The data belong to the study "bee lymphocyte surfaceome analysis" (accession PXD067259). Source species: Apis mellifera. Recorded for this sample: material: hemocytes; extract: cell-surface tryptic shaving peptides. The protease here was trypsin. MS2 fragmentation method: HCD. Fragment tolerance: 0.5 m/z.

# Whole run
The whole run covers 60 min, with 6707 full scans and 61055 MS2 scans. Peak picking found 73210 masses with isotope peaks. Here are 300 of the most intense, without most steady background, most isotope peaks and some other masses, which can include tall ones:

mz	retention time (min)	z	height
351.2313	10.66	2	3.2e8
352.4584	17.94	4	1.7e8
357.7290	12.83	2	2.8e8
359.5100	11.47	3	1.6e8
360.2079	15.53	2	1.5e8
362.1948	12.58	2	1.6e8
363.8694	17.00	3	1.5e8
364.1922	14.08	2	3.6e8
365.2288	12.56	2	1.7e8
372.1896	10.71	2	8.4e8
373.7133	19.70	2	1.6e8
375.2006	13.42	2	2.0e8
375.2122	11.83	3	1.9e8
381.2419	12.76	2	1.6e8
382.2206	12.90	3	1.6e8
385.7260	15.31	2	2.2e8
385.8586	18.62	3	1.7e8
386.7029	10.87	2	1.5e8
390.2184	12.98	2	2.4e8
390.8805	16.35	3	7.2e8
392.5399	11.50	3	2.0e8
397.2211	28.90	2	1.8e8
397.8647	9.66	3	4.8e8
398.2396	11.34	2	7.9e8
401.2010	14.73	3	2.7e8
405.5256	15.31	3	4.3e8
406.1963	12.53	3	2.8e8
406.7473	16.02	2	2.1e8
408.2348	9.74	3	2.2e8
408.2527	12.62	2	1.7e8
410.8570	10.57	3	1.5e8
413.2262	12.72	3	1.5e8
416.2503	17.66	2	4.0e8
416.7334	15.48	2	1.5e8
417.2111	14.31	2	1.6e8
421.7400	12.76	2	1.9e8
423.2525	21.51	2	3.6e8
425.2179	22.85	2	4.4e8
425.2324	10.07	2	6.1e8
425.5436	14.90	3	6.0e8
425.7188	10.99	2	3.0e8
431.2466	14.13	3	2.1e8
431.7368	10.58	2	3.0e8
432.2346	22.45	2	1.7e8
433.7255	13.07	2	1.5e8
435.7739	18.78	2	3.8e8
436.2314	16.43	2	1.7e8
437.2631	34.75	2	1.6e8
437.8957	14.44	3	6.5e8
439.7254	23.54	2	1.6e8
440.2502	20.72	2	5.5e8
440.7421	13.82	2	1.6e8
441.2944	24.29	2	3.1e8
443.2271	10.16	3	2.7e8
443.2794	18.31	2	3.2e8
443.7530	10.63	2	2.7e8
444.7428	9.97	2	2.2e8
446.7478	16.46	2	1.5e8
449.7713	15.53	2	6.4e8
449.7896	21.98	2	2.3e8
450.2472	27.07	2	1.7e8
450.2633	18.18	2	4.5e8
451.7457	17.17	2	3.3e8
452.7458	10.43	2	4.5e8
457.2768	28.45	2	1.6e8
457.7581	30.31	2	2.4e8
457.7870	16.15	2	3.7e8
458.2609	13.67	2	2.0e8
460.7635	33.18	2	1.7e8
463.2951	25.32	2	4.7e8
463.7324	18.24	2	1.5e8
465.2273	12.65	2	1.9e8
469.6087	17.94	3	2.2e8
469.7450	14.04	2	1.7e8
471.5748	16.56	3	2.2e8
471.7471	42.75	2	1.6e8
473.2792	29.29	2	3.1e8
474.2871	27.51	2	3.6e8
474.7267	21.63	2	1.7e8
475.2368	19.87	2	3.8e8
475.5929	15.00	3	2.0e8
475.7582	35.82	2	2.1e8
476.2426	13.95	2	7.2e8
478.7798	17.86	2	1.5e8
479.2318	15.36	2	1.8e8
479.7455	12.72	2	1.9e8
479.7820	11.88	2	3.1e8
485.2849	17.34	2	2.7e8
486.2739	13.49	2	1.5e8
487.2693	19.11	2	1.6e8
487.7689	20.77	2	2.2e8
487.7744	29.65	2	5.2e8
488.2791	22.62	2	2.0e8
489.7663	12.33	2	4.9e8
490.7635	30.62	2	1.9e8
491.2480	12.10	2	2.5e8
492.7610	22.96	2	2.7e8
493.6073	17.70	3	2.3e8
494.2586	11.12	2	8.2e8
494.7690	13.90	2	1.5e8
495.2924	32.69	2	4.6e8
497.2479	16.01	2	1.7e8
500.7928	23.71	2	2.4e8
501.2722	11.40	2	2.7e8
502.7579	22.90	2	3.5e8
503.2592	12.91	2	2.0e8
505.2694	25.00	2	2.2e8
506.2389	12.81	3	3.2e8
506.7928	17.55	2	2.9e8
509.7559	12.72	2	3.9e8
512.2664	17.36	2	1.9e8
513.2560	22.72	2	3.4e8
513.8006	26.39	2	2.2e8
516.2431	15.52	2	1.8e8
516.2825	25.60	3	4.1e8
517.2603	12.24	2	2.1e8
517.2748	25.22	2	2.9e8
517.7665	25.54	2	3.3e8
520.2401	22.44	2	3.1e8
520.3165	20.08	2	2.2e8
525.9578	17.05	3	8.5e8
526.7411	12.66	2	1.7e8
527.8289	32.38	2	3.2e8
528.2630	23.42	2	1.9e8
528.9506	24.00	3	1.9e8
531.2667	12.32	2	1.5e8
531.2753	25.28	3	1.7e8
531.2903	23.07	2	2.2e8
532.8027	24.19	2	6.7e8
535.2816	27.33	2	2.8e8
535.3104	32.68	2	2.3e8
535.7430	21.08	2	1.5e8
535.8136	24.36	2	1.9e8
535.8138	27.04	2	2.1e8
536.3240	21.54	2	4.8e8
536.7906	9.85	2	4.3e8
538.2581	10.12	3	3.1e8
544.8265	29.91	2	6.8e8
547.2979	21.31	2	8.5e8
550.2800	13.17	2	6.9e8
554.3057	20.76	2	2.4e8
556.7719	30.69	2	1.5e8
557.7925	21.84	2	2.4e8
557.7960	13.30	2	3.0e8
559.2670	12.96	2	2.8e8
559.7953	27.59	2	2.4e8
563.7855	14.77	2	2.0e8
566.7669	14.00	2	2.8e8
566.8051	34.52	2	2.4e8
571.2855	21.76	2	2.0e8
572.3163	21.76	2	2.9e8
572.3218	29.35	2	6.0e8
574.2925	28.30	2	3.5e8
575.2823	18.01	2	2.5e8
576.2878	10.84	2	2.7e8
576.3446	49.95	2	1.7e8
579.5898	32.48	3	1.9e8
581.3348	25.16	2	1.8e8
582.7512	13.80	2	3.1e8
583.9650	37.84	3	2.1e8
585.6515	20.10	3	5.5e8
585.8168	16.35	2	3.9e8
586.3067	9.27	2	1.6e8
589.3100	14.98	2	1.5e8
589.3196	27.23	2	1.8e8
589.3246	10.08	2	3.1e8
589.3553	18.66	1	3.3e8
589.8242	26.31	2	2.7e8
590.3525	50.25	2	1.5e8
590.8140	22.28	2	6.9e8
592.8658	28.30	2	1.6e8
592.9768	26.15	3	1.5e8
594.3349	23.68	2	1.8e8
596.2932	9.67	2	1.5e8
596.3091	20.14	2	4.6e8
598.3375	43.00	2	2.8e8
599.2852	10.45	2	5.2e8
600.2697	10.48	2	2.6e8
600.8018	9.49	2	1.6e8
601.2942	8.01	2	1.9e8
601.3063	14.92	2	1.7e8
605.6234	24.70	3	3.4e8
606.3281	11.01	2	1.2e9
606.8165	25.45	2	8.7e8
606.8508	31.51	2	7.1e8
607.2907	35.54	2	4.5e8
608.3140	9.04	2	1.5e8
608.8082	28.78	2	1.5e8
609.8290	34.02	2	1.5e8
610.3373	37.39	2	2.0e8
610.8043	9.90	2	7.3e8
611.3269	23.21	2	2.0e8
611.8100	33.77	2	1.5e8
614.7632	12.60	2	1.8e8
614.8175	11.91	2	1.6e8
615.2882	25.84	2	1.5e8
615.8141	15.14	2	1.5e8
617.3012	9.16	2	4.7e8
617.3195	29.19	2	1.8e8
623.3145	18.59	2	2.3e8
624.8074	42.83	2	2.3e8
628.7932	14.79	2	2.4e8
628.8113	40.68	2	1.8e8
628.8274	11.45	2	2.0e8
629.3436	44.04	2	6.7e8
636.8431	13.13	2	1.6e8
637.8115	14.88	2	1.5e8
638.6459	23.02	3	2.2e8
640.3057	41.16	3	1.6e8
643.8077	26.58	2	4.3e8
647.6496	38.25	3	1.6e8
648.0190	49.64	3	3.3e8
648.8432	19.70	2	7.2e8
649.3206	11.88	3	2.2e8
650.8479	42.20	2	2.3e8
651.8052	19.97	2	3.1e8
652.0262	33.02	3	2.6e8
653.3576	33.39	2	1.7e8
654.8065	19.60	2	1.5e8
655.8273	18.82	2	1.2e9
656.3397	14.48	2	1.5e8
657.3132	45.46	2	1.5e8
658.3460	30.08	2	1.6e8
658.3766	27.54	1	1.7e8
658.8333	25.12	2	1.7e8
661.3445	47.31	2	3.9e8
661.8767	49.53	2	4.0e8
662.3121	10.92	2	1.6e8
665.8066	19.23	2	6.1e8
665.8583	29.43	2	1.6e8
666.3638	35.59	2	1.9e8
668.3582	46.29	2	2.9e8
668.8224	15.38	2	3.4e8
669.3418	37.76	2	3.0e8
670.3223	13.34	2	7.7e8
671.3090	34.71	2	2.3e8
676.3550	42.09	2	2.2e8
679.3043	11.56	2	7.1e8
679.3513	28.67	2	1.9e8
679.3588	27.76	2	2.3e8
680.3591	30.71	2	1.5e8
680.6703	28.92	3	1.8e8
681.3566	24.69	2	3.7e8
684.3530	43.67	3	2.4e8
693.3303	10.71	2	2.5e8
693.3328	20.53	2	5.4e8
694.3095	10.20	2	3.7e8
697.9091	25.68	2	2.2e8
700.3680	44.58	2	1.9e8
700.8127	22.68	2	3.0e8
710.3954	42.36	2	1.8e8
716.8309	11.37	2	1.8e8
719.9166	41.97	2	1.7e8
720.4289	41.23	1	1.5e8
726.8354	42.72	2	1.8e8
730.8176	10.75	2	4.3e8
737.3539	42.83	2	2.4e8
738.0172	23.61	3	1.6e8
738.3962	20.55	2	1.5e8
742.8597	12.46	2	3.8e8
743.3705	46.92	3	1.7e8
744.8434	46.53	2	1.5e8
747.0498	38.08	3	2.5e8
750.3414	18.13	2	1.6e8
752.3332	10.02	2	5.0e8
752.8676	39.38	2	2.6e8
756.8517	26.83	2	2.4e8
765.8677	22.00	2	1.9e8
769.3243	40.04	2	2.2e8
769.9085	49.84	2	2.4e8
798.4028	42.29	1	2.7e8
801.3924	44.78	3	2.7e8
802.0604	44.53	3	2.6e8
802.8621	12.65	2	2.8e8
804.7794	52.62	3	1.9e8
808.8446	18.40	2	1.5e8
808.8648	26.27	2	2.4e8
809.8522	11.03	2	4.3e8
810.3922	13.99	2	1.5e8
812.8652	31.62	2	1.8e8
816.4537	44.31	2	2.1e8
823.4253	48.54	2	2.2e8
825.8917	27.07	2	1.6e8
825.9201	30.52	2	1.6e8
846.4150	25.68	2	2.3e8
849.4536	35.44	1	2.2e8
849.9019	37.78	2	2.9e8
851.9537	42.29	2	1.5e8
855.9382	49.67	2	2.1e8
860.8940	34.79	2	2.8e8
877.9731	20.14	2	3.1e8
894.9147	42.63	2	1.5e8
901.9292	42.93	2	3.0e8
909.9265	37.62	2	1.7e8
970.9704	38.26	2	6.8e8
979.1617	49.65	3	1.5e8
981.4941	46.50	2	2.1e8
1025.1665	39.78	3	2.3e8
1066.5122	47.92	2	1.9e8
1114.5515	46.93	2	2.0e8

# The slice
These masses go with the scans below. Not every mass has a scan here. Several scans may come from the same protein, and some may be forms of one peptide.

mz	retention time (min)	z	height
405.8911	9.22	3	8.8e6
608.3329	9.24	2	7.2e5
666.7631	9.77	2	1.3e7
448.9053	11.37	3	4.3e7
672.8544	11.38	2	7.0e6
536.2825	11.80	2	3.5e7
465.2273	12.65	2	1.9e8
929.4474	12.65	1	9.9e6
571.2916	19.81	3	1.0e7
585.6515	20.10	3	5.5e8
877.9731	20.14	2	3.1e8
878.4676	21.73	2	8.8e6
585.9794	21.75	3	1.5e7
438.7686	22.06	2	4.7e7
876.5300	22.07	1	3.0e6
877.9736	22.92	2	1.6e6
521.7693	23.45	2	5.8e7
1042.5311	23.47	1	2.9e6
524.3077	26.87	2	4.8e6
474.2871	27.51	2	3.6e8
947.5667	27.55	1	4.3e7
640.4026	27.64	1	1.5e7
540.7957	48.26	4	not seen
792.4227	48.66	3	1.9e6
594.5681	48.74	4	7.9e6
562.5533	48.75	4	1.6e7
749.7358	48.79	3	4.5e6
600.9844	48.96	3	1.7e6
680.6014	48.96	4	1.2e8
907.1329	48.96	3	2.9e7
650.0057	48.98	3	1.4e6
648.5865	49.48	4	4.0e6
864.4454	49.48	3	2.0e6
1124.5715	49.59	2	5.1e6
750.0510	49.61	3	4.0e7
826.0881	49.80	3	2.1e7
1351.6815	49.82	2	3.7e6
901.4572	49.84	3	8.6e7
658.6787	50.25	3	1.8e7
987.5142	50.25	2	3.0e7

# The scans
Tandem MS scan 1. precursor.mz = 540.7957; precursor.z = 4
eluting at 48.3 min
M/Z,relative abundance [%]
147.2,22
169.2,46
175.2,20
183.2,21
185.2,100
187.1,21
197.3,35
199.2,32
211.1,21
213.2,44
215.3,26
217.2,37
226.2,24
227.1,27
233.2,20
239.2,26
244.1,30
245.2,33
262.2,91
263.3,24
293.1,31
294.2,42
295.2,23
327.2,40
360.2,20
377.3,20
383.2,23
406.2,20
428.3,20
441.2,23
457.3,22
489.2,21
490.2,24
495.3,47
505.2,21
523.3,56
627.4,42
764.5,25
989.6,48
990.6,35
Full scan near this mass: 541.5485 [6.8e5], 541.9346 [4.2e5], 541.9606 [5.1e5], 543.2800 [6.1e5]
Top hit: VIFPPVYEILPQHHLDSR - 99%
From: Hexamerin 110 (Hex110, A0A7M6UMR7)
Ion assignments: 175.2 = y1; 185.2 = a2; 213.2 = b2; 244.1 = y2-H2O; 245.2 = y2-NH3; 262.2 = y2; 360.2 = b3 or y3-NH3; 377.3 = y3; 406.2 = y10³⁺; 457.3 = b4; 490.2 = y4; 495.3 = y8²⁺; 627.4 = y5; 764.5 = y6; 989.6 = y8; 990.6 = y8 13C

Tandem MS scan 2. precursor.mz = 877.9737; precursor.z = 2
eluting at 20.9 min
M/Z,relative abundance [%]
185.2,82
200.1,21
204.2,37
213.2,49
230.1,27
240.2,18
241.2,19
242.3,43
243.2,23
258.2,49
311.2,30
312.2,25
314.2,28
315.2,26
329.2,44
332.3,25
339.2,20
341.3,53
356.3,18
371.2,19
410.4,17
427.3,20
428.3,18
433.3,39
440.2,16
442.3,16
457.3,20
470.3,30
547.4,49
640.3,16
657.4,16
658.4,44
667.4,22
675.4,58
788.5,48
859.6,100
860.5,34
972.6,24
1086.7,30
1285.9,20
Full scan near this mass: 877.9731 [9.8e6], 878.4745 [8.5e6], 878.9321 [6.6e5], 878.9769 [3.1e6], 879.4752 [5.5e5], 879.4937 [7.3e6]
Top hit: VIQEAQNIAIQNTQGK - 99%
From: Hexamerin 110 (Hex110, A0A7M6UMR7)
Ion assignments: 185.2 = a2; 204.2 = y2; 213.2 = b2; 314.2 = y3-H2O; 332.3 = y3; 341.3 = b3; 433.3 = y4; 442.3 = a4; 470.3 = b4; 547.4 = y5; 657.4 = y6-H2O; 658.4 = y6-NH3; 675.4 = y6; 788.5 = y7; 859.6 = y8; 860.5 = y8 13C; 972.6 = y9; 1086.7 = y10; 1285.9 = y12

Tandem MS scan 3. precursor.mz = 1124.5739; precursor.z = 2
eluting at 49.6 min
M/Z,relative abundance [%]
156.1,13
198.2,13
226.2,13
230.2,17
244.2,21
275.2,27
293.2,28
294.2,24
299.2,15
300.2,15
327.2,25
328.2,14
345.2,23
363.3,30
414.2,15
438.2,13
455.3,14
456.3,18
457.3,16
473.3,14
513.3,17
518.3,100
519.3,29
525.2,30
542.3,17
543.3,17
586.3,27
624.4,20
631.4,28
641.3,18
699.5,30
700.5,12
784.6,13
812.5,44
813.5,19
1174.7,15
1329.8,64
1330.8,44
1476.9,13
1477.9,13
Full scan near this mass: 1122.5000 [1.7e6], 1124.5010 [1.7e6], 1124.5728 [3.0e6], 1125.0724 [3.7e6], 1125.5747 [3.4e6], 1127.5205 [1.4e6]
Top hit: QDTQSVIFPPVYEILPQHH - 99%
From: Hexamerin 110 (Hex110, A0A7M6UMR7)
Ion assignments: 156.1 = y1; 226.2 = b2-H2O; 244.2 = b2; 275.2 = y2-H2O; 293.2 = y2; 327.2 = b3-H2O; 345.2 = b3; 455.3 = b4-H2O; 456.3 = b4-NH3; 473.3 = b4; 518.3 = y4; 519.3 = y4 13C; 542.3 = b5-H2O; 543.3 = b5-NH3; 631.4 = y5; 641.3 = b6-H2O; 1329.8 = y11; 1330.8 = y11 13C; 1476.9 = y12; 1477.9 = y12 13C

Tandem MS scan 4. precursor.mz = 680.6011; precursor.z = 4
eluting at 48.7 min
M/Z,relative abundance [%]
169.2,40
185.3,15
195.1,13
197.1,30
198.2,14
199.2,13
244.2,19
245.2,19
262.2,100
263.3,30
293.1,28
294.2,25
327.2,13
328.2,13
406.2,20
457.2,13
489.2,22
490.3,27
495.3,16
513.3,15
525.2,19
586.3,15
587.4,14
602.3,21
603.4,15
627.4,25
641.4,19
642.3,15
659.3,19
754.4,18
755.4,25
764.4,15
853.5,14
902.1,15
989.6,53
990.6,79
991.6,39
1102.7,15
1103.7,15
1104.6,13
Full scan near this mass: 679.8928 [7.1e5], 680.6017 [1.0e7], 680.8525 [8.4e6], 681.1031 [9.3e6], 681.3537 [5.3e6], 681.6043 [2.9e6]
Relative to scan 3, the neutral mass is about 471.24 Da heavier. Recurring here: scan 3's b2. Moved by the same mass: that scan's y1 to 627.4 (y5 here), y2 to 764.4 (y6 here), y4 to 989.6 (y8 here), y5 to 1102.7 (y9 here).
Top hit: QDTQSVIFPPVYEILPQHHLDSR - 90%
From: Hexamerin 110 (Hex110, A0A7M6UMR7)
Ion assignments: 244.2 = b2; 245.2 = y2-NH3; 262.2 = y2; 327.2 = b3-H2O; 490.3 = y4; 495.3 = y8²⁺; 627.4 = y5; 641.4 = b6-H2O; 659.3 = b6; 754.4 = y12²⁺ or b7-H2O; 755.4 = b7-NH3; 764.4 = y6; 989.6 = y8; 1102.7 = y9

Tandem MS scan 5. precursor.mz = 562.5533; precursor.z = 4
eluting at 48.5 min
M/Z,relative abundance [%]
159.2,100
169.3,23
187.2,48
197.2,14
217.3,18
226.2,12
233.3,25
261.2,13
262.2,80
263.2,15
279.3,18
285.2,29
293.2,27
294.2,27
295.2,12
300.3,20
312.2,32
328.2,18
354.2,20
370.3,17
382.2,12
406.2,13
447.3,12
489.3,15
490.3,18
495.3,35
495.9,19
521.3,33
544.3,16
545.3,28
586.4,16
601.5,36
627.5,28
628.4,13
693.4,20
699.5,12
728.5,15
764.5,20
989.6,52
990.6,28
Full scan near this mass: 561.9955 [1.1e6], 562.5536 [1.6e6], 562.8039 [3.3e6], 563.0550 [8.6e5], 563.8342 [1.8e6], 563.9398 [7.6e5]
Compared with scan 1, the neutral mass is about 87.03 Da heavier. Shared peaks include scan 1's y2, y4, y5, y6, y8, y8²⁺ and y10³⁺. Shifted by that mass: that scan's b2 to 300.3 (b3 here), b4 to 544.3 (b5 here).
Top hit: SVIFPPVYEILPQHHLDSR - 99%
From: Hexamerin 110 (Hex110, A0A7M6UMR7)
Ion assignments: 159.2 = a2; 169.3 = b2-H2O; 187.2 = b2; 262.2 = y2; 300.3 = b3; 406.2 = y10³⁺; 447.3 = b4; 490.3 = y4; 495.3 = y8²⁺; 544.3 = b5; 601.5 = y15³⁺; 627.5 = y5; 628.4 = y5 13C; 764.5 = y6; 989.6 = y8; 990.6 = y8 13C

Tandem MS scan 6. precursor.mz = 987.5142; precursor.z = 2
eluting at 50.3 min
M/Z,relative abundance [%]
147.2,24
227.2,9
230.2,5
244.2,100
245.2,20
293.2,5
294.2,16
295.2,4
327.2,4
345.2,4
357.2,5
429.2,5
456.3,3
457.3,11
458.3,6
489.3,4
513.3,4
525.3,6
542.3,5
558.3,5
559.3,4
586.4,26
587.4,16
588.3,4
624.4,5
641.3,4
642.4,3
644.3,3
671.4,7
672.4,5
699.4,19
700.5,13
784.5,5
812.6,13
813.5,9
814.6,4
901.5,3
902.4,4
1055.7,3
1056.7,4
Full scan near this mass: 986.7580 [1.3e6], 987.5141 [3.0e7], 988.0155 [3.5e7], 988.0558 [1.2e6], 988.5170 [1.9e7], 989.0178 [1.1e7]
Against scan 3, this peptide measures about 274.12 Da lighter. The peaks in common include that scan's b3. Moved by the same mass: scan 3's y5 to 357.2 (y3 here), y11 to 1055.7 (y9 here).
Top hit: QDTQSVIFPPVYEILPQ - 75%
From: Hexamerin 110 (Hex110, A0A7M6UMR7), if the peptide is right
Ion assignments: 147.2 = y1; 227.2 = b2-NH3 or y2-NH3; 244.2 = y2 or b2; 327.2 = b3-H2O; 345.2 = b3; 357.2 = y3; 456.3 = b4-NH3; 542.3 = b5-H2O; 641.3 = b6-H2O; 901.5 = b8-H2O; 902.4 = b8-NH3; 1055.7 = y9

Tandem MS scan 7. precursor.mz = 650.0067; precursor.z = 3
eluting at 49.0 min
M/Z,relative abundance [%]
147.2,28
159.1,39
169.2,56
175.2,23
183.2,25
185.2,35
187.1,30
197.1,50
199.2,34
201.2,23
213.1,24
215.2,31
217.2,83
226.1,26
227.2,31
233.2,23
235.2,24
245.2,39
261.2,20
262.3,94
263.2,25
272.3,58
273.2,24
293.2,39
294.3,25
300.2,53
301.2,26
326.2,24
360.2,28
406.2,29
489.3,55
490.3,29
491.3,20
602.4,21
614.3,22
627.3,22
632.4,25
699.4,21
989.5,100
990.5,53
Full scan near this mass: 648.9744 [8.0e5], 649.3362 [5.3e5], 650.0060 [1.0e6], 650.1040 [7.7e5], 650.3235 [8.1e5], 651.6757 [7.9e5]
Relative to scan 1, the neutral mass is about 212.16 Da lighter. Shared peaks include that scan's y1, y2, y5, y8 and y10³⁺. Shifted by that mass: that scan's b4 to 245.2 (b2 here).
Top hit: FPPVYEILPQHHLDSR - 80%
From: Hexamerin 110 (Hex110, A0A7M6UMR7), if the peptide is right
Ion assignments: 175.2 = y1; 217.2 = a2; 227.2 = b2-H2O; 245.2 = b2; 262.3 = y2; 360.2 = y3-NH3; 406.2 = y10³⁺; 627.3 = y5; 989.5 = y8; 990.5 = y8 13C

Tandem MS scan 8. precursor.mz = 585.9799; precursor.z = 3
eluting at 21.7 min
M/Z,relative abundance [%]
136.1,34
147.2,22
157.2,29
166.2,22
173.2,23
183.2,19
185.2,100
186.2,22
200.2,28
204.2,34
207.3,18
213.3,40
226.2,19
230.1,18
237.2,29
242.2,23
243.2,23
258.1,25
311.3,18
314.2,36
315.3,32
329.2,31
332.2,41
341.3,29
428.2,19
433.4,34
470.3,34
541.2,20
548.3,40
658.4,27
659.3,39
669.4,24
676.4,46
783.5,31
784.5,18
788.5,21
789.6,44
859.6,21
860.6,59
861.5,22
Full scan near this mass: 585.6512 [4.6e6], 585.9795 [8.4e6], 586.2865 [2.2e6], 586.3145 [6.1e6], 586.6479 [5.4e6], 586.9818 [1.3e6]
Relative to scan 2, the neutral mass is about 0.99 Da heavier. Recurring here: scan 2's b2, b3, b4, y2, y3 and y4.
Top hit: VIQEAQNIAIQN[+0.9840]TQGK - 98%
From: Hexamerin 110 (Hex110, A0A7M6UMR7)
Ion assignments: 147.2 = y1; 185.2 = a2; 204.2 = y2; 213.3 = b2; 314.2 = y3-H2O; 332.2 = y3; 341.3 = b3; 433.4 = y4; 470.3 = b4; 541.2 = b5 or b10²⁺; 548.3 = y5; 658.4 = y6-H2O; 669.4 = b6; 676.4 = y6; 783.5 = b7; 784.5 = b7 13C; 789.6 = y7; 860.6 = y8; 861.5 = y8 13C

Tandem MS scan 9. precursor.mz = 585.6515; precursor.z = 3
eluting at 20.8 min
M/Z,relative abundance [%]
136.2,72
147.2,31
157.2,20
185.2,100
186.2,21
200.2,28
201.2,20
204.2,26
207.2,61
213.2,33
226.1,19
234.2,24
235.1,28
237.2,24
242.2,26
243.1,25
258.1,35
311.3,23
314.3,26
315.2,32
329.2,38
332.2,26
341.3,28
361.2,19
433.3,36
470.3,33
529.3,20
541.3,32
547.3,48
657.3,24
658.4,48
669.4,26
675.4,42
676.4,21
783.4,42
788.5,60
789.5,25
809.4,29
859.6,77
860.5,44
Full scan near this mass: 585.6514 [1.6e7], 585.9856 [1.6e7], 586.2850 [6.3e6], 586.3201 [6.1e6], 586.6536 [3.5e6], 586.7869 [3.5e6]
The same neutral mass as scan 2, at another charge and at about the same time. Recurring here: scan 2's b4, y2, y3, y4, y5, y6, y7 and y8.
Top hit: VIQEAQNIAIQNTQGK - 99%
From: Hexamerin 110 (Hex110, A0A7M6UMR7)
Ion assignments: 147.2 = y1; 185.2 = a2; 204.2 = y2; 213.2 = b2; 314.3 = y3-H2O; 332.2 = y3; 341.3 = b3; 433.3 = y4; 470.3 = b4; 529.3 = y5-H2O; 541.3 = b5; 547.3 = y5; 657.3 = y6-H2O; 669.4 = b6; 675.4 = y6; 676.4 = y6 13C; 783.4 = b7; 788.5 = y7; 789.5 = y7 13C; 859.6 = y8; 860.5 = y8 13C

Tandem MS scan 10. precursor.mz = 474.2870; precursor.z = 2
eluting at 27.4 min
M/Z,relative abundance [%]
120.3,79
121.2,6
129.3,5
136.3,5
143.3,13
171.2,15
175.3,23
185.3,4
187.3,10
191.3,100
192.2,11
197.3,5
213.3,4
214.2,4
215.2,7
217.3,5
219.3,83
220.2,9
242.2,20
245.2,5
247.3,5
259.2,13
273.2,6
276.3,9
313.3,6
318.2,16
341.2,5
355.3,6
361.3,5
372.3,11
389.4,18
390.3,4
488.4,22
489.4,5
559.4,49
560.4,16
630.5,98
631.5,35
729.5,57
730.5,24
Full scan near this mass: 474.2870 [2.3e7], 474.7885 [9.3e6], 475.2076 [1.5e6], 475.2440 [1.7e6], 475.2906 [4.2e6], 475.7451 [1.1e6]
Top hit: AFVAAVLTR - 99%
From: Hexamerin 110 (Hex110, A0A7M6UMR7)
Ion assignments: 120.3 = immonium F; 175.3 = y1; 191.3 = a2; 219.3 = b2; 259.2 = y2-NH3; 276.3 = y2; 318.2 = b3; 361.3 = a4; 372.3 = y3-NH3; 389.4 = y3 or b4; 488.4 = y4; 489.4 = y4 13C; 559.4 = y5; 560.4 = y5 13C; 630.5 = y6; 631.5 = y6 13C; 729.5 = y7; 730.5 = y7 13C

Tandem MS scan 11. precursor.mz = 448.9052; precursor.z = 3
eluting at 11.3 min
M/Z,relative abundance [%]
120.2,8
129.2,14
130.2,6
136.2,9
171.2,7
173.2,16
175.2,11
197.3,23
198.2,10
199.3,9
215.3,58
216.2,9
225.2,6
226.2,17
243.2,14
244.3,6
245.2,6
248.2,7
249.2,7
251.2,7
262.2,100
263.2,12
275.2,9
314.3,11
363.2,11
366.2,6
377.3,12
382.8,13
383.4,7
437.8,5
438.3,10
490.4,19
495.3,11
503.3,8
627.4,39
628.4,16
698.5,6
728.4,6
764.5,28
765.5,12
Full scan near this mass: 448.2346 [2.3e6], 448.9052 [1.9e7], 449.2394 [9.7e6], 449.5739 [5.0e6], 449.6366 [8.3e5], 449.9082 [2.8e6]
Against scan 1, this peptide measures about 815.46 Da lighter. The peaks in common include that scan's y1, y2, y3, y4, y5, y6 and y8²⁺.
Top hit: EILPQHHLDSR - 99%
From: Hexamerin 110 (Hex110, A0A7M6UMR7)
Ion assignments: 175.2 = y1; 215.3 = a2; 225.2 = b2-H2O; 243.2 = b2; 262.2 = y2; 314.3 = y5²⁺; 377.3 = y3; 382.8 = y6²⁺; 437.8 = y7-H2O²⁺; 490.4 = y4; 495.3 = y8²⁺; 627.4 = y5; 628.4 = y5 13C; 764.5 = y6; 765.5 = y6 13C

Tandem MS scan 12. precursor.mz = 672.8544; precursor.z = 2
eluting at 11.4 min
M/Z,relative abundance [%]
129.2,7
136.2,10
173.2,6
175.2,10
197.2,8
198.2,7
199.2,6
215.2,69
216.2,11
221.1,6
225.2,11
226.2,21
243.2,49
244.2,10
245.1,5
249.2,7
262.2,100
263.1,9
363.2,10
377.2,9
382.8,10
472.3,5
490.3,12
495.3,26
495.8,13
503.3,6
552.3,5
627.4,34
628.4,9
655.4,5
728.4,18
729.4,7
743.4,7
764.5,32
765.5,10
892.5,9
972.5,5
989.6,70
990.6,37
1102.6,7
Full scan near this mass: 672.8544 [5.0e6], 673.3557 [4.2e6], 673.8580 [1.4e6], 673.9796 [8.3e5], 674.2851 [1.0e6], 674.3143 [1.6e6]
The same neutral mass as scan 11, in a different charge state and at about the same time. Shared peaks include scan 11's y1, y2, y3, y4, y5, y6, y6²⁺ and y8²⁺.
Top hit: EILPQHHLDSR - 99%
From: Hexamerin 110 (Hex110, A0A7M6UMR7)
Ion assignments: 175.2 = y1; 215.2 = a2; 225.2 = b2-H2O; 226.2 = b2-NH3; 243.2 = b2; 262.2 = y2; 377.2 = y3; 382.8 = y6²⁺; 472.3 = y4-H2O; 490.3 = y4; 495.3 = y8²⁺; 627.4 = y5; 628.4 = y5 13C; 764.5 = y6; 765.5 = y6 13C; 892.5 = y7; 972.5 = y8-NH3; 989.6 = y8; 990.6 = y8 13C; 1102.6 = y9

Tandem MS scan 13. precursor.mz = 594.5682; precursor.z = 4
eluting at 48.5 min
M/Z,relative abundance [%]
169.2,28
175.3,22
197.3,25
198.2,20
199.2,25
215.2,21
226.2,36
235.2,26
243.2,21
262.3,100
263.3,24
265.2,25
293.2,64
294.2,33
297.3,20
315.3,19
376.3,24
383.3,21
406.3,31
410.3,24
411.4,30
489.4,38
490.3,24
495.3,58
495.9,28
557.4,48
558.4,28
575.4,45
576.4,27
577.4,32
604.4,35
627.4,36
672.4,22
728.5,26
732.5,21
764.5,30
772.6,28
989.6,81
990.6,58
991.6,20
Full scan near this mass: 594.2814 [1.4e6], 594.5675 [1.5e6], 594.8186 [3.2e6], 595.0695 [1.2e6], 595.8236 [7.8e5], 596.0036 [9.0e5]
Compared with scan 5, this peptide measures about 128.06 Da heavier. The two peak together, so the shorter may have broken off the longer in the ion source. Recurring here: that scan's y2, y4, y5, y6, y8, y8²⁺ and y10³⁺. Moved by the same mass: that scan's b2 to 315.3 (b3 here), b4 to 575.4 (b5 here), b5 to 672.4 (b6 here).
Top hit: QSVIFPPVYEILPQHHLDSR - 99%
From: Hexamerin 110 (Hex110, A0A7M6UMR7)
Ion assignments: 175.3 = y1; 199.2 = b2-NH3; 262.3 = y2; 297.3 = b3-H2O; 315.3 = b3; 406.3 = y10³⁺; 410.3 = b4-H2O; 411.4 = b4-NH3; 490.3 = y4; 495.3 = y8²⁺; 557.4 = b5-H2O; 575.4 = b5; 627.4 = y5; 672.4 = b6; 764.5 = y6; 989.6 = y8; 990.6 = y8 13C

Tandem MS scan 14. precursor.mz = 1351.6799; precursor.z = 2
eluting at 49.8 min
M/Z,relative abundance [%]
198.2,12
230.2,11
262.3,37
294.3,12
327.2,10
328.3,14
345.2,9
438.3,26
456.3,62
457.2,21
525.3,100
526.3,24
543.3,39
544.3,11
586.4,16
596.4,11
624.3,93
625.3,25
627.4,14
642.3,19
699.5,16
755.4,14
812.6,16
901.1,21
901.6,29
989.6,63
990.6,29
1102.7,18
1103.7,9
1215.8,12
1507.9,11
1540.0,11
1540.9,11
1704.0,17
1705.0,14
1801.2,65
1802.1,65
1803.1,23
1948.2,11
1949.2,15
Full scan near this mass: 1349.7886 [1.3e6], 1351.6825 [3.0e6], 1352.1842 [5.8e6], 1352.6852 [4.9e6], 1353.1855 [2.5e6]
Relative to scan 4, this peptide measures about 17.03 Da lighter. Shared peaks include scan 4's y2, y5, y8 and y9. Shifted by that mass: that scan's b6 to 642.3.
Top hit: [-17.0265]-QDTQSVIFPPVYEILPQHHLDSR - 99%
From: Hexamerin 110 (Hex110, A0A7M6UMR7)
Ion assignments: 262.3 = y2; 328.3 = b3; 438.3 = b4-H2O; 456.3 = b4; 457.2 = b4 13C; 525.3 = b5-H2O; 543.3 = b5; 544.3 = b5 13C; 624.3 = b6-H2O; 627.4 = y5; 642.3 = b6; 755.4 = b7; 901.1 = y15²⁺; 989.6 = y8; 990.6 = y8 13C; 1102.7 = y9; 1103.7 = y9 13C; 1215.8 = y10; 1507.9 = y12; 1704.0 = y14; 1705.0 = y14 13C; 1801.2 = y15; 1802.1 = y15 13C; 1948.2 = y16; 1949.2 = y16 13C

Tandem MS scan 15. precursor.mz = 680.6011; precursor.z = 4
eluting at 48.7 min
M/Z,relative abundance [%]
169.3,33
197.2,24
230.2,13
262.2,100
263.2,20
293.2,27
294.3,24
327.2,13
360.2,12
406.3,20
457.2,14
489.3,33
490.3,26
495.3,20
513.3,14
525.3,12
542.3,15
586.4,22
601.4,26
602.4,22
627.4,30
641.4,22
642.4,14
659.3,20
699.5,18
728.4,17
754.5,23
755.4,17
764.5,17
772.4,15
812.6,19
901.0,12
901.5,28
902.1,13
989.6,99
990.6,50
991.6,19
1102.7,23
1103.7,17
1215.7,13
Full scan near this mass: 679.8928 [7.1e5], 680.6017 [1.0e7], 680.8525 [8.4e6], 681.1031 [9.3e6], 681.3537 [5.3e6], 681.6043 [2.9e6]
Same precursor as scan 4 and at about the same time. The peaks in common include scan 4's b6, y2, y4, y5, y6, y8, y8²⁺ and y9.
Top hit: QDTQSVIFPPVYEILPQHHLDSR - 99%
From: Hexamerin 110 (Hex110, A0A7M6UMR7)
Ion assignments: 262.2 = y2; 327.2 = b3-H2O; 360.2 = y3-NH3; 490.3 = y4; 495.3 = y8²⁺; 542.3 = b5-H2O; 601.4 = y15³⁺; 627.4 = y5; 641.4 = b6-H2O; 659.3 = b6; 754.5 = y12²⁺ or b7-H2O; 764.5 = y6; 772.4 = b7; 901.0 = y15²⁺; 989.6 = y8; 990.6 = y8 13C; 1102.7 = y9; 1103.7 = y9 13C; 1215.7 = y10

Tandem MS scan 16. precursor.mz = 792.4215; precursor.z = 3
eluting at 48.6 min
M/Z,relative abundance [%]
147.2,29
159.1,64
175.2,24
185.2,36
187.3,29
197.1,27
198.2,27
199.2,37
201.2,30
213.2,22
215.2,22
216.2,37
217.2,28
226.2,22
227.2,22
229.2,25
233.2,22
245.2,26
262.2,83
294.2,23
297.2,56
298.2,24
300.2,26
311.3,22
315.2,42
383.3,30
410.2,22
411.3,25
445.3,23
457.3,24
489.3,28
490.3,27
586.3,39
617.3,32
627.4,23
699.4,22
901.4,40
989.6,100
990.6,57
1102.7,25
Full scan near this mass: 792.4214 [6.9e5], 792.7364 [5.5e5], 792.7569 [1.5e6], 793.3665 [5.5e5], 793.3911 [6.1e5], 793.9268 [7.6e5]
Same neutral mass as scan 13, at another charge and at about the same time. Shared peaks include that scan's b3, y1, y2, y4, y5 and y8.
Top hit: QSVIFPPVYEILPQHHLDSR - 90%
From: Hexamerin 110 (Hex110, A0A7M6UMR7)
Ion assignments: 175.2 = y1; 216.2 = b2; 245.2 = y2-NH3; 262.2 = y2; 297.2 = b3-H2O; 315.2 = b3; 410.2 = b4-H2O; 411.3 = b4-NH3; 490.3 = y4; 627.4 = y5; 901.4 = y15²⁺; 989.6 = y8; 990.6 = y8 13C; 1102.7 = y9

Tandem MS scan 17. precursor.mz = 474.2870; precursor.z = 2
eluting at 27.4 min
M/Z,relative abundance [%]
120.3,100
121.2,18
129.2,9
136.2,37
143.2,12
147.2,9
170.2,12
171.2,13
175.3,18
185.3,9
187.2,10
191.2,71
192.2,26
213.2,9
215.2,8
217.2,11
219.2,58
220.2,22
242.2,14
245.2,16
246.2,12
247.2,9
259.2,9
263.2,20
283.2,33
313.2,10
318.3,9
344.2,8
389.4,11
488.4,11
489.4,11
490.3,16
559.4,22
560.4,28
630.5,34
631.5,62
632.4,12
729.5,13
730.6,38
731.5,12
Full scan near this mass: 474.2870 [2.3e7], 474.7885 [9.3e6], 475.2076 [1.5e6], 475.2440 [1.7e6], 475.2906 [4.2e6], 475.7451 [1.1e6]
Same precursor as scan 10 and at about the same time. Shared peaks include that scan's b2, b3, y1, y4, y6 and y7.
Top hit: AFVAAVLTR - 99%
From: Hexamerin 110 (Hex110, A0A7M6UMR7)
Ion assignments: 120.3 = immonium F; 175.3 = y1; 191.2 = a2; 219.2 = b2; 259.2 = y2-NH3; 318.3 = b3; 389.4 = y3; 488.4 = y4; 559.4 = y5 or b6; 630.5 = y6; 729.5 = y7

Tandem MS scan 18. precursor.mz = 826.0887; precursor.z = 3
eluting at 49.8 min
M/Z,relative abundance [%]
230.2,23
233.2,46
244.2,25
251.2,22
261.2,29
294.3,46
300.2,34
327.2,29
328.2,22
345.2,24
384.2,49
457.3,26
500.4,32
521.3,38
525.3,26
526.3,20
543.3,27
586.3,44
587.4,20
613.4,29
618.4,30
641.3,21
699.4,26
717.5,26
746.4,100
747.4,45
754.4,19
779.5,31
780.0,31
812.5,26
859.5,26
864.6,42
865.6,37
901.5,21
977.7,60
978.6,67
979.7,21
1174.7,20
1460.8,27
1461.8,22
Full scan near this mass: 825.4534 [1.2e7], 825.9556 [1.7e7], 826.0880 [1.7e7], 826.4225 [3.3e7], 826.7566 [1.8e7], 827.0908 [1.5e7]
Against scan 3, this peptide measures about 228.11 Da heavier. Shared peaks include scan 3's b2 and b3. Moved by the same mass: that scan's y1 to 384.2 (y3 here), y2 to 521.3 (y4 here), y4 to 746.4 (y6 here), y5 to 859.5 (y7 here).
Top hit: QDTQSVIFPPVYEILPQHHLD - 90%
From: Hexamerin 110 (Hex110, A0A7M6UMR7)
Ion assignments: 244.2 = b2; 261.2 = y4²⁺; 327.2 = b3-H2O; 345.2 = b3; 384.2 = y3; 521.3 = y4; 543.3 = b5-NH3; 641.3 = b6-H2O; 746.4 = y6; 747.4 = y6 13C; 754.4 = b7-H2O; 779.5 = y13²⁺; 859.5 = y7; 901.5 = b8-H2O; 978.6 = b17²⁺; 1174.7 = y20²⁺; 1460.8 = y12; 1461.8 = y12 13C

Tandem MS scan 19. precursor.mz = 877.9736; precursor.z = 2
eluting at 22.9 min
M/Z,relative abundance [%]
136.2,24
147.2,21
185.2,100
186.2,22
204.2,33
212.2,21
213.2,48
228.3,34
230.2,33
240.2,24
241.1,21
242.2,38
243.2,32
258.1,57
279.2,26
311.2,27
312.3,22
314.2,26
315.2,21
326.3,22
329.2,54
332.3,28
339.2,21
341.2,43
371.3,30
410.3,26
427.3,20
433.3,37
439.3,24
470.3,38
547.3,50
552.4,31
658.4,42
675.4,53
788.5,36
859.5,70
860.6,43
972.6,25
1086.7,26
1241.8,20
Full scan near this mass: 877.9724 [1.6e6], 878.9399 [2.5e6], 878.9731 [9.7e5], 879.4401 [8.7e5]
The same neutral mass as scan 9, at another charge, but 2 min later. Recurring here: that scan's y1, y2, y3, y4, y5, y6, y7 and y8.
Top hit: VIQEAQNIAIQNTQGK - 99%
From: Hexamerin 110 (Hex110, A0A7M6UMR7)
Ion assignments: 147.2 = y1; 185.2 = a2; 204.2 = y2; 213.2 = b2; 314.2 = y3-H2O; 332.3 = y3; 341.2 = b3; 433.3 = y4; 470.3 = b4; 547.3 = y5; 658.4 = y6-NH3; 675.4 = y6; 788.5 = y7; 859.5 = y8; 860.6 = y8 13C; 972.6 = y9; 1086.7 = y10

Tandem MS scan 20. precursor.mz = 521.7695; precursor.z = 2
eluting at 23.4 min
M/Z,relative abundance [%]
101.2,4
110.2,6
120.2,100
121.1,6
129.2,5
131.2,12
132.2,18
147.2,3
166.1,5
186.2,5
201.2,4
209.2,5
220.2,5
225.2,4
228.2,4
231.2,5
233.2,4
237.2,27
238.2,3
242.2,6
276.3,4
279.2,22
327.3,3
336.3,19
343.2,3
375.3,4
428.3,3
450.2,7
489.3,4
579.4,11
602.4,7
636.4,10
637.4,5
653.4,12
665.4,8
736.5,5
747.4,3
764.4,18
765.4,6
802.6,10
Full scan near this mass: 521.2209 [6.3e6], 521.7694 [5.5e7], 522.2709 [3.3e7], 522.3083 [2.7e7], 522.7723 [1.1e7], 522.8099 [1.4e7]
Top hit: VHVNEGQFL - 99%
From: Hexamerin 110 (Hex110, A0A7M6UMR7)
Ion assignments: 110.2 = immonium H; 120.2 = immonium F; 132.2 = y1; 209.2 = a2; 220.2 = b2-NH3; 237.2 = b2; 279.2 = y2; 336.3 = b3; 450.2 = b4; 579.4 = b5; 636.4 = b6; 637.4 = b6 13C; 736.5 = a7; 747.4 = b7-NH3; 764.4 = b7; 765.4 = b7 13C

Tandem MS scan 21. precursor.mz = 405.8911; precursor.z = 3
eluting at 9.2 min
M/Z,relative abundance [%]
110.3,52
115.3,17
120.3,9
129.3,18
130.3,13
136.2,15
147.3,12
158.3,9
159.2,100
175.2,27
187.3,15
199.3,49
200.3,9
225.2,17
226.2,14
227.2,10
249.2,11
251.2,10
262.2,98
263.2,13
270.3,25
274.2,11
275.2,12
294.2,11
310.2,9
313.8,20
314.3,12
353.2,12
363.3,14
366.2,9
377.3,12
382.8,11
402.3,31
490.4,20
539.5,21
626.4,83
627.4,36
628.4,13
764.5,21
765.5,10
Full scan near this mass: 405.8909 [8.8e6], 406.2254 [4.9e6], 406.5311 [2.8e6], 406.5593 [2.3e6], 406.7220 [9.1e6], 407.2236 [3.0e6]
Compared with scan 11, this peptide measures about 129.04 Da lighter. Recurring here: that scan's y1, y2, y3, y4, y5²⁺, y6 and y6²⁺.
Top hit: ILPQHHLDSR - 99%
From: Hexamerin 110 (Hex110, A0A7M6UMR7)
Ion assignments: 110.3 = immonium H; 175.2 = y1; 199.3 = a2; 262.2 = y2; 314.3 = y5²⁺; 377.3 = y3; 382.8 = y6²⁺; 490.4 = y4; 764.5 = y6; 765.5 = y6 13C

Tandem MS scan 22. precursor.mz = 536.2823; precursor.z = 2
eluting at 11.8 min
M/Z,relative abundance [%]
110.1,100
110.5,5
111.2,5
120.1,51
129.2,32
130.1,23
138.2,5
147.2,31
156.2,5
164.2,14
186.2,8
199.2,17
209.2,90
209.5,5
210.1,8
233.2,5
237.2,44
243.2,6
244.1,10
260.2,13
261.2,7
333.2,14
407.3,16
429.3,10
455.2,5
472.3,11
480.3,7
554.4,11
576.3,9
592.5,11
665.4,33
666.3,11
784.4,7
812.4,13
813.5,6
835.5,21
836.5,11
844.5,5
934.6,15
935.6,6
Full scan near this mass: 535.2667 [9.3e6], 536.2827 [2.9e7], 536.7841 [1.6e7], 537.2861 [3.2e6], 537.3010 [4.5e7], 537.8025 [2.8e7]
Top hit: HVNEGQFLK - 99%
From: Hexamerin 110 (Hex110, A0A7M6UMR7)
Ion assignments: 120.1 = immonium F; 129.2 = y1-H2O; 147.2 = y1; 209.2 = a2; 237.2 = b2; 243.2 = y2-NH3; 260.2 = y2; 333.2 = b3-H2O; 407.3 = y3; 480.3 = b4; 592.5 = y5; 665.4 = b6; 666.3 = b6 13C; 784.4 = a7; 812.4 = b7; 813.5 = b7 13C; 835.5 = y7; 836.5 = y7 13C; 934.6 = y8; 935.6 = y8 13C

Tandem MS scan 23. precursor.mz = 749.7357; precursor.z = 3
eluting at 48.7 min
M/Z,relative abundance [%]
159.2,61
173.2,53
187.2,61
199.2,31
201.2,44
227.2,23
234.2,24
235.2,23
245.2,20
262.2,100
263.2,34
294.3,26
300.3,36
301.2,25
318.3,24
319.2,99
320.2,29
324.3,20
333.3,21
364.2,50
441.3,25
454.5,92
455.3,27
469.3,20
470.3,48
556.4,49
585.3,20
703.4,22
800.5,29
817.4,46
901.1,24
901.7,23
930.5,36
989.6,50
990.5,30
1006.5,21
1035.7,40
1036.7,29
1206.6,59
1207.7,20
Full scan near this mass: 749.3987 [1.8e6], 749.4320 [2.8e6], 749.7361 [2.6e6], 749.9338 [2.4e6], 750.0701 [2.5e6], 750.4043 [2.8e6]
Same neutral mass as scan 5, at another charge and at about the same time. Shared peaks include scan 5's b2, b3, y2 and y8.
Top hit: SVIFPPVYEILPQHHLDSR - 55%
From: Hexamerin 110 (Hex110, A0A7M6UMR7), if the peptide is right
Ion assignments: 159.2 = a2; 187.2 = b2; 245.2 = y2-NH3; 262.2 = y2; 300.3 = b3; 901.1 = y15²⁺; 989.6 = y8; 990.5 = y8 13C

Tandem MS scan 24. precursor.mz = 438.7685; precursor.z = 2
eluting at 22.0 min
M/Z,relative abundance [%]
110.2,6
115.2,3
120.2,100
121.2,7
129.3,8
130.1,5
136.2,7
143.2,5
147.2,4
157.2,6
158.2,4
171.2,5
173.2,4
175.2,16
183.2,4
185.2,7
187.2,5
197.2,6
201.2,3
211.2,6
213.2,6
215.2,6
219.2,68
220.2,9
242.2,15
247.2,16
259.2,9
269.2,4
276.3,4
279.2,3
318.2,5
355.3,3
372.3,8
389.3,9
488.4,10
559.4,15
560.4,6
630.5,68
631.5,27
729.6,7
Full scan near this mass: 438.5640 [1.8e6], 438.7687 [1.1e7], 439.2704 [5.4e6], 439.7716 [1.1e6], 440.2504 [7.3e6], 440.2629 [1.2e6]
Compared with scan 10, the neutral mass is about 71.04 Da lighter. Shared peaks include scan 10's y1, y2, y5, y6 and y7. Shifted by that mass: scan 10's b3 to 247.2 (b2 here).
Top hit: FVAAVLTR - 99%
From: Hexamerin 110 (Hex110, A0A7M6UMR7)
Ion assignments: 157.2 = y1-H2O; 175.2 = y1; 219.2 = a2; 247.2 = b2; 259.2 = y2-NH3; 276.3 = y2; 318.2 = b3; 389.3 = y3 or b4; 488.4 = y4 or b5; 559.4 = y5; 560.4 = y5 13C; 630.5 = y6; 631.5 = y6 13C; 729.6 = y7

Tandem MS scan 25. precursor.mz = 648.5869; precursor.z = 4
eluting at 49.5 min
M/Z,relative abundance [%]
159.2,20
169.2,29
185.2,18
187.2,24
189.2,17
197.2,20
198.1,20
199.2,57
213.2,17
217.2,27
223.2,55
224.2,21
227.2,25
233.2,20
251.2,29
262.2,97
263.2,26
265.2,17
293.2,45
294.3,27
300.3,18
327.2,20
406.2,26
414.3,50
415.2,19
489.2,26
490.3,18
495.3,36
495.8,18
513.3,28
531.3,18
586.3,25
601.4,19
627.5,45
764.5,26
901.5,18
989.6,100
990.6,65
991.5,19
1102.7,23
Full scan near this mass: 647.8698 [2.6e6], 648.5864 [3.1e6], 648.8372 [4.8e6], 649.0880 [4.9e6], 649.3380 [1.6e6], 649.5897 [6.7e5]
Compared with scan 4, this peptide measures about 128.06 Da lighter. The peaks in common include that scan's y2, y5, y6, y8, y8²⁺ and y9. Moved by the same mass: scan 4's b6 to 531.3 (b5 here).
Top hit: DTQSVIFPPVYEILPQHHLDSR - 99%
From: Hexamerin 110 (Hex110, A0A7M6UMR7)
Ion assignments: 189.2 = a2 or y3²⁺; 199.2 = b2-H2O; 217.2 = b2; 262.2 = y2; 327.2 = b3-H2O; 414.3 = b4-H2O; 495.3 = y8²⁺; 513.3 = b5-H2O; 531.3 = b5; 601.4 = y15³⁺; 627.5 = y5; 764.5 = y6; 989.6 = y8; 990.6 = y8 13C; 1102.7 = y9

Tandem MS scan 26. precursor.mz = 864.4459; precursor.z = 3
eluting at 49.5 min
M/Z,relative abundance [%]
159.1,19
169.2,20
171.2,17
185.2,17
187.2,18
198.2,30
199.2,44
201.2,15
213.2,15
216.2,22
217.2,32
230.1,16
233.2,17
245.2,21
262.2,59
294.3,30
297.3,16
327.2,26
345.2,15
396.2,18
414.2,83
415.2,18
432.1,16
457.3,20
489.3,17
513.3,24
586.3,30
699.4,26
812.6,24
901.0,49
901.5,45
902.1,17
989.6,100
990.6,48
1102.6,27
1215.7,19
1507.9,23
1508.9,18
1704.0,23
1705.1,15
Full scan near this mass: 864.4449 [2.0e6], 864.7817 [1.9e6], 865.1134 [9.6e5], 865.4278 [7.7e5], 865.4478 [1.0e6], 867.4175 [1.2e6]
The same neutral mass as scan 25, at another charge and at about the same time. Recurring here: scan 25's b2, y2, y8 and y9.
Top hit: DTQSVIFPPVYEILPQHHLDSR - 99%
From: Hexamerin 110 (Hex110, A0A7M6UMR7)
Ion assignments: 199.2 = b2-H2O; 217.2 = b2; 245.2 = y2-NH3; 262.2 = y2; 327.2 = b3-H2O; 345.2 = b3; 396.2 = b7²⁺; 414.2 = b4-H2O; 432.1 = b4; 513.3 = b5-H2O; 901.0 = y15²⁺; 989.6 = y8; 990.6 = y8 13C; 1102.6 = y9; 1215.7 = y10; 1507.9 = y12; 1508.9 = y12 13C; 1704.0 = y14; 1705.1 = y14 13C

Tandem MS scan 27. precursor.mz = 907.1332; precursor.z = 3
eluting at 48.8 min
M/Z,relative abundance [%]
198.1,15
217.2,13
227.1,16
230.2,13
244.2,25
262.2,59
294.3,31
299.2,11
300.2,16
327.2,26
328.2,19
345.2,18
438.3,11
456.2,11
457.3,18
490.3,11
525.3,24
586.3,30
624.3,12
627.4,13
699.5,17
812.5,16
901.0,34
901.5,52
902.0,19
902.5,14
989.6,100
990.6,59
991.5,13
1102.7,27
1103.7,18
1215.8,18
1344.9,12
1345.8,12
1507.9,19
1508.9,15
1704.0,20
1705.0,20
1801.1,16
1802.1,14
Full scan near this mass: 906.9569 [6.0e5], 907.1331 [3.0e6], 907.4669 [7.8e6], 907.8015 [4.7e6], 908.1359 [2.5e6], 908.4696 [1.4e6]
Same neutral mass as scan 4, in a different charge state and at about the same time. The peaks in common include scan 4's b2, y2, y4, y5, y8 and y9.
Top hit: QDTQSVIFPPVYEILPQHHLDSR - 99%
From: Hexamerin 110 (Hex110, A0A7M6UMR7)
Ion assignments: 227.1 = b2-NH3; 244.2 = b2; 262.2 = y2; 327.2 = b3-H2O; 345.2 = b3; 456.2 = b4-NH3; 490.3 = y4; 627.4 = y5; 901.0 = y15²⁺; 989.6 = y8; 990.6 = y8 13C; 1102.7 = y9; 1103.7 = y9 13C; 1215.8 = y10; 1344.9 = y11; 1345.8 = y11 13C; 1507.9 = y12; 1508.9 = y12 13C; 1704.0 = y14; 1705.0 = y14 13C; 1801.1 = y15; 1802.1 = y15 13C

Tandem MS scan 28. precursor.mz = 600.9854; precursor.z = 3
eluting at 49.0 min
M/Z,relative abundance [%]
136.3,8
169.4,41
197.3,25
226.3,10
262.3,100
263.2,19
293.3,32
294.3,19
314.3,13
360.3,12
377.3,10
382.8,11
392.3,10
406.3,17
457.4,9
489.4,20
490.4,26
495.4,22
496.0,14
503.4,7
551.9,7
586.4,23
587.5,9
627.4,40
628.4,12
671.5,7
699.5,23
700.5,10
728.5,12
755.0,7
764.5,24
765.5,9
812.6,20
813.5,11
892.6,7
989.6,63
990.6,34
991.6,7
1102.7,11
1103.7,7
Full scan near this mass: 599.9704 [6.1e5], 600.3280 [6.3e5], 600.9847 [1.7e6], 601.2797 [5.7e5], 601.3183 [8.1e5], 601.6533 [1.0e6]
Relative to scan 1, the neutral mass is about 359.22 Da lighter. Recurring here: that scan's y2, y3, y4, y5, y6, y8, y8²⁺ and y10³⁺.
Top hit: PPVYEILPQHHLDSR - 99%
From: Hexamerin 110 (Hex110, A0A7M6UMR7)
Ion assignments: 136.3 = immonium Y; 262.3 = y2; 314.3 = y5²⁺; 360.3 = y3-NH3; 377.3 = y3; 382.8 = y6²⁺; 406.3 = y10³⁺; 457.4 = b4; 490.4 = y4; 495.4 = y8²⁺; 503.4 = y12³⁺; 551.9 = y9²⁺; 586.4 = b5; 587.5 = b5 13C; 627.4 = y5; 628.4 = y5 13C; 671.5 = a6; 699.5 = b6; 700.5 = b6 13C; 764.5 = y6; 765.5 = y6 13C; 812.6 = b7; 813.5 = b7 13C; 892.6 = y7; 989.6 = y8; 990.6 = y8 13C; 1102.7 = y9; 1103.7 = y9 13C

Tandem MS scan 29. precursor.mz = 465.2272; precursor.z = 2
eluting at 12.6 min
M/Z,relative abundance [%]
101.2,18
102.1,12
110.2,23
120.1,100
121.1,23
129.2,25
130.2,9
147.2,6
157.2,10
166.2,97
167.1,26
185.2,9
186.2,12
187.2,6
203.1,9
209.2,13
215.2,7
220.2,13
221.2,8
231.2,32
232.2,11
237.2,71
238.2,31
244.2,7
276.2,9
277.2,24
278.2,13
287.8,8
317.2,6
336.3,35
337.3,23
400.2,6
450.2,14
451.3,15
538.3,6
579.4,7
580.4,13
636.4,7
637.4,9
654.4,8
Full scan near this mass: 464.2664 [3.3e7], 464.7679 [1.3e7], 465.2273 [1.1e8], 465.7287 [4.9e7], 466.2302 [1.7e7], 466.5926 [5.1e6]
Compared with scan 20, this peptide measures about 113.08 Da lighter. Shared peaks include scan 20's b2, b3, b4, b5 and b6. Moved by the same mass: that scan's y2 to 166.2 (y1 here).
Top hit: VHVNEGQF - 99%
From: Hexamerin 110 (Hex110, A0A7M6UMR7)
Ion assignments: 110.2 = immonium H; 120.1 = immonium F; 166.2 = y1; 209.2 = a2; 237.2 = b2; 276.2 = y2-H2O; 277.2 = y2-NH3; 336.3 = b3; 450.2 = b4; 579.4 = b5; 636.4 = b6

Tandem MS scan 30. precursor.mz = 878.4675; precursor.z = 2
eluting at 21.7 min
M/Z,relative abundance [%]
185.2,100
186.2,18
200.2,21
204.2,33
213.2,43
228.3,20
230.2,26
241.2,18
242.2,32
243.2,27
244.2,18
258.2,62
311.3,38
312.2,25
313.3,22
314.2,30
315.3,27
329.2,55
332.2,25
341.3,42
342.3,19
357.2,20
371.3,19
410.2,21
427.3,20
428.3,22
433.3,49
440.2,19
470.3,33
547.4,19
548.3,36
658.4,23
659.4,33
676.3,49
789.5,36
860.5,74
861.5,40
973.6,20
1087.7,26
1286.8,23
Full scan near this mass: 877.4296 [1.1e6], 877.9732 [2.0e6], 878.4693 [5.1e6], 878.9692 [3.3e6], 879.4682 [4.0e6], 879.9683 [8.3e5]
Same neutral mass as scan 8, at another charge and at about the same time. Shared peaks include scan 8's b4, y2, y3, y4, y5, y6, y7 and y8.
Top hit: VIQEAQNIAIQN[+0.9840]TQGK - 95%
From: Hexamerin 110 (Hex110, A0A7M6UMR7)
Ion assignments: 185.2 = a2; 204.2 = y2; 213.2 = b2; 314.2 = y3-H2O; 332.2 = y3; 341.3 = b3; 433.3 = y4; 470.3 = b4; 548.3 = y5; 658.4 = y6-H2O; 659.4 = y6-NH3; 676.3 = y6; 789.5 = y7; 860.5 = y8; 861.5 = y8 13C; 973.6 = y9; 1087.7 = y10; 1286.8 = y12

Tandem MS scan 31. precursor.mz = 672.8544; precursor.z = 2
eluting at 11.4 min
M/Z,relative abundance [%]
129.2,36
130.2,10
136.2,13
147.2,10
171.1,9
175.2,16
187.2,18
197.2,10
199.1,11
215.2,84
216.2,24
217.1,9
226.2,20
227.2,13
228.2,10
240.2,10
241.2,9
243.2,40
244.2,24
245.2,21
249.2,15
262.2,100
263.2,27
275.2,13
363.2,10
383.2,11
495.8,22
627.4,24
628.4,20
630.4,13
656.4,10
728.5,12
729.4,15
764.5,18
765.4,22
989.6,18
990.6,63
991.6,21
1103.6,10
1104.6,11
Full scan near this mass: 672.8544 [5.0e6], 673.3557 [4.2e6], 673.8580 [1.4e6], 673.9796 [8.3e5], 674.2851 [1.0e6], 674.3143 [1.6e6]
Same precursor as scan 12 and at about the same time. The peaks in common include scan 12's b2, y1, y2, y5, y6 and y8.
Top hit: EILPQHHLDSR - 99%
From: Hexamerin 110 (Hex110, A0A7M6UMR7)
Ion assignments: 175.2 = y1; 215.2 = a2; 243.2 = b2; 262.2 = y2; 627.4 = y5; 764.5 = y6; 989.6 = y8

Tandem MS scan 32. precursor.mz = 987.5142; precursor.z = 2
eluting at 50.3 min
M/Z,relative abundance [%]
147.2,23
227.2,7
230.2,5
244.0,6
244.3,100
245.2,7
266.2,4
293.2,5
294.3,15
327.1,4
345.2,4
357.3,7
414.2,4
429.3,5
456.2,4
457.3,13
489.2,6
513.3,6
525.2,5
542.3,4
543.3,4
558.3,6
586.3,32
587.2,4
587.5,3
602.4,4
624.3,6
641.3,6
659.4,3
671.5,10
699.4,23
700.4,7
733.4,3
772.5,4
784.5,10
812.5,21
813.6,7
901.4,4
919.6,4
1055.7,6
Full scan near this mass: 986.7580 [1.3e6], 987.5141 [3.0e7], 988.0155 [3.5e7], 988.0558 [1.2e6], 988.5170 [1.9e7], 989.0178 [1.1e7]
Relative to scan 3, the neutral mass is about 274.12 Da lighter. Recurring here: scan 3's b3. Moved by the same mass: scan 3's y5 to 357.3 (y3 here), y11 to 1055.7 (y9 here).
Top hit: QDTQSVIFPPVYEILPQ - 99%
From: Hexamerin 110 (Hex110, A0A7M6UMR7)
Ion assignments: 147.2 = y1; 244.3 = y2 or b2; 327.1 = b3-H2O; 345.2 = b3; 357.3 = y3; 456.2 = b4-NH3; 542.3 = b5-H2O; 641.3 = b6-H2O; 659.4 = b6; 772.5 = b7; 901.4 = b8-H2O; 919.6 = b8; 1055.7 = y9

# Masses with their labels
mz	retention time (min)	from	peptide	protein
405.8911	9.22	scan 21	ILPQHHLDSR	Hex110
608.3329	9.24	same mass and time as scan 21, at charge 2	ILPQHHLDSR	Hex110
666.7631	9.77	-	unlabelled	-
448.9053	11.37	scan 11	EILPQHHLDSR	Hex110
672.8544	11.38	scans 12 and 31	EILPQHHLDSR	Hex110
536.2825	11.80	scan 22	HVNEGQFLK	Hex110
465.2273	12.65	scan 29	VHVNEGQF	Hex110
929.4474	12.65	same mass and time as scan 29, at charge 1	VHVNEGQF	Hex110
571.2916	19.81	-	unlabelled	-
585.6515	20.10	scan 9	VIQEAQNIAIQNTQGK	Hex110
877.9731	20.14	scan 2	VIQEAQNIAIQNTQGK	Hex110
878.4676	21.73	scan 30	VIQEAQNIAIQN[+0.9840]TQGK	Hex110
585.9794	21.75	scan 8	VIQEAQNIAIQN[+0.9840]TQGK	Hex110
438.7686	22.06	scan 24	FVAAVLTR	Hex110
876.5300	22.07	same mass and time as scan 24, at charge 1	FVAAVLTR	Hex110
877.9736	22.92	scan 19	VIQEAQNIAIQNTQGK	Hex110
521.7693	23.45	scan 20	VHVNEGQFL	Hex110
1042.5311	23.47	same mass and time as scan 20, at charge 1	VHVNEGQFL	Hex110
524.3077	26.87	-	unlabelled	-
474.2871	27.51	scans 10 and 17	AFVAAVLTR	Hex110
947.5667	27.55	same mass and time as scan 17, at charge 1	AFVAAVLTR	Hex110
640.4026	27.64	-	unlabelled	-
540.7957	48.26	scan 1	VIFPPVYEILPQHHLDSR	Hex110
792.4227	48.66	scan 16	QSVIFPPVYEILPQHHLDSR	Hex110
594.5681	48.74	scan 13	QSVIFPPVYEILPQHHLDSR	Hex110
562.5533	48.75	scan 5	SVIFPPVYEILPQHHLDSR	Hex110
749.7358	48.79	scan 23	SVIFPPVYEILPQHHLDSR (uncertain)	Hex110, if the peptide is right
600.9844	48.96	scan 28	PPVYEILPQHHLDSR	Hex110
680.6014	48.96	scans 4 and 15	QDTQSVIFPPVYEILPQHHLDSR	Hex110
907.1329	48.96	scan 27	QDTQSVIFPPVYEILPQHHLDSR	Hex110
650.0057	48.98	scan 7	FPPVYEILPQHHLDSR (uncertain)	Hex110, if the peptide is right
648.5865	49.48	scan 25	DTQSVIFPPVYEILPQHHLDSR	Hex110
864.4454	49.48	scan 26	DTQSVIFPPVYEILPQHHLDSR	Hex110
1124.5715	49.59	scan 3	QDTQSVIFPPVYEILPQHH	Hex110
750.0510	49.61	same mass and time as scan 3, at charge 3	QDTQSVIFPPVYEILPQHH	Hex110
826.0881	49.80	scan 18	QDTQSVIFPPVYEILPQHHLD	Hex110
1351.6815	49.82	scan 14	[-17.0265]-QDTQSVIFPPVYEILPQHHLDSR	Hex110
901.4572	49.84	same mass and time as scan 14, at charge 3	[-17.0265]-QDTQSVIFPPVYEILPQHHLDSR	Hex110
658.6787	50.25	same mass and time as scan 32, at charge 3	QDTQSVIFPPVYEILPQ	Hex110
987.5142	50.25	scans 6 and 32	QDTQSVIFPPVYEILPQ	Hex110

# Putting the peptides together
- Scans 1, 2, 3, 4, 5, 8, 9, 10, 11, 12, 13, 14, 15, 16, 17, 18, 19, 20, 21, 22, 24, 25, 26, 27, 28, 29, 30, 31 and 32: 17 peptides of Hexamerin 110 (Hex110, A0A7M6UMR7). These scans cover residues 129-186 of its 1010 residues. Scans 6, 7 and 23 may belong here too.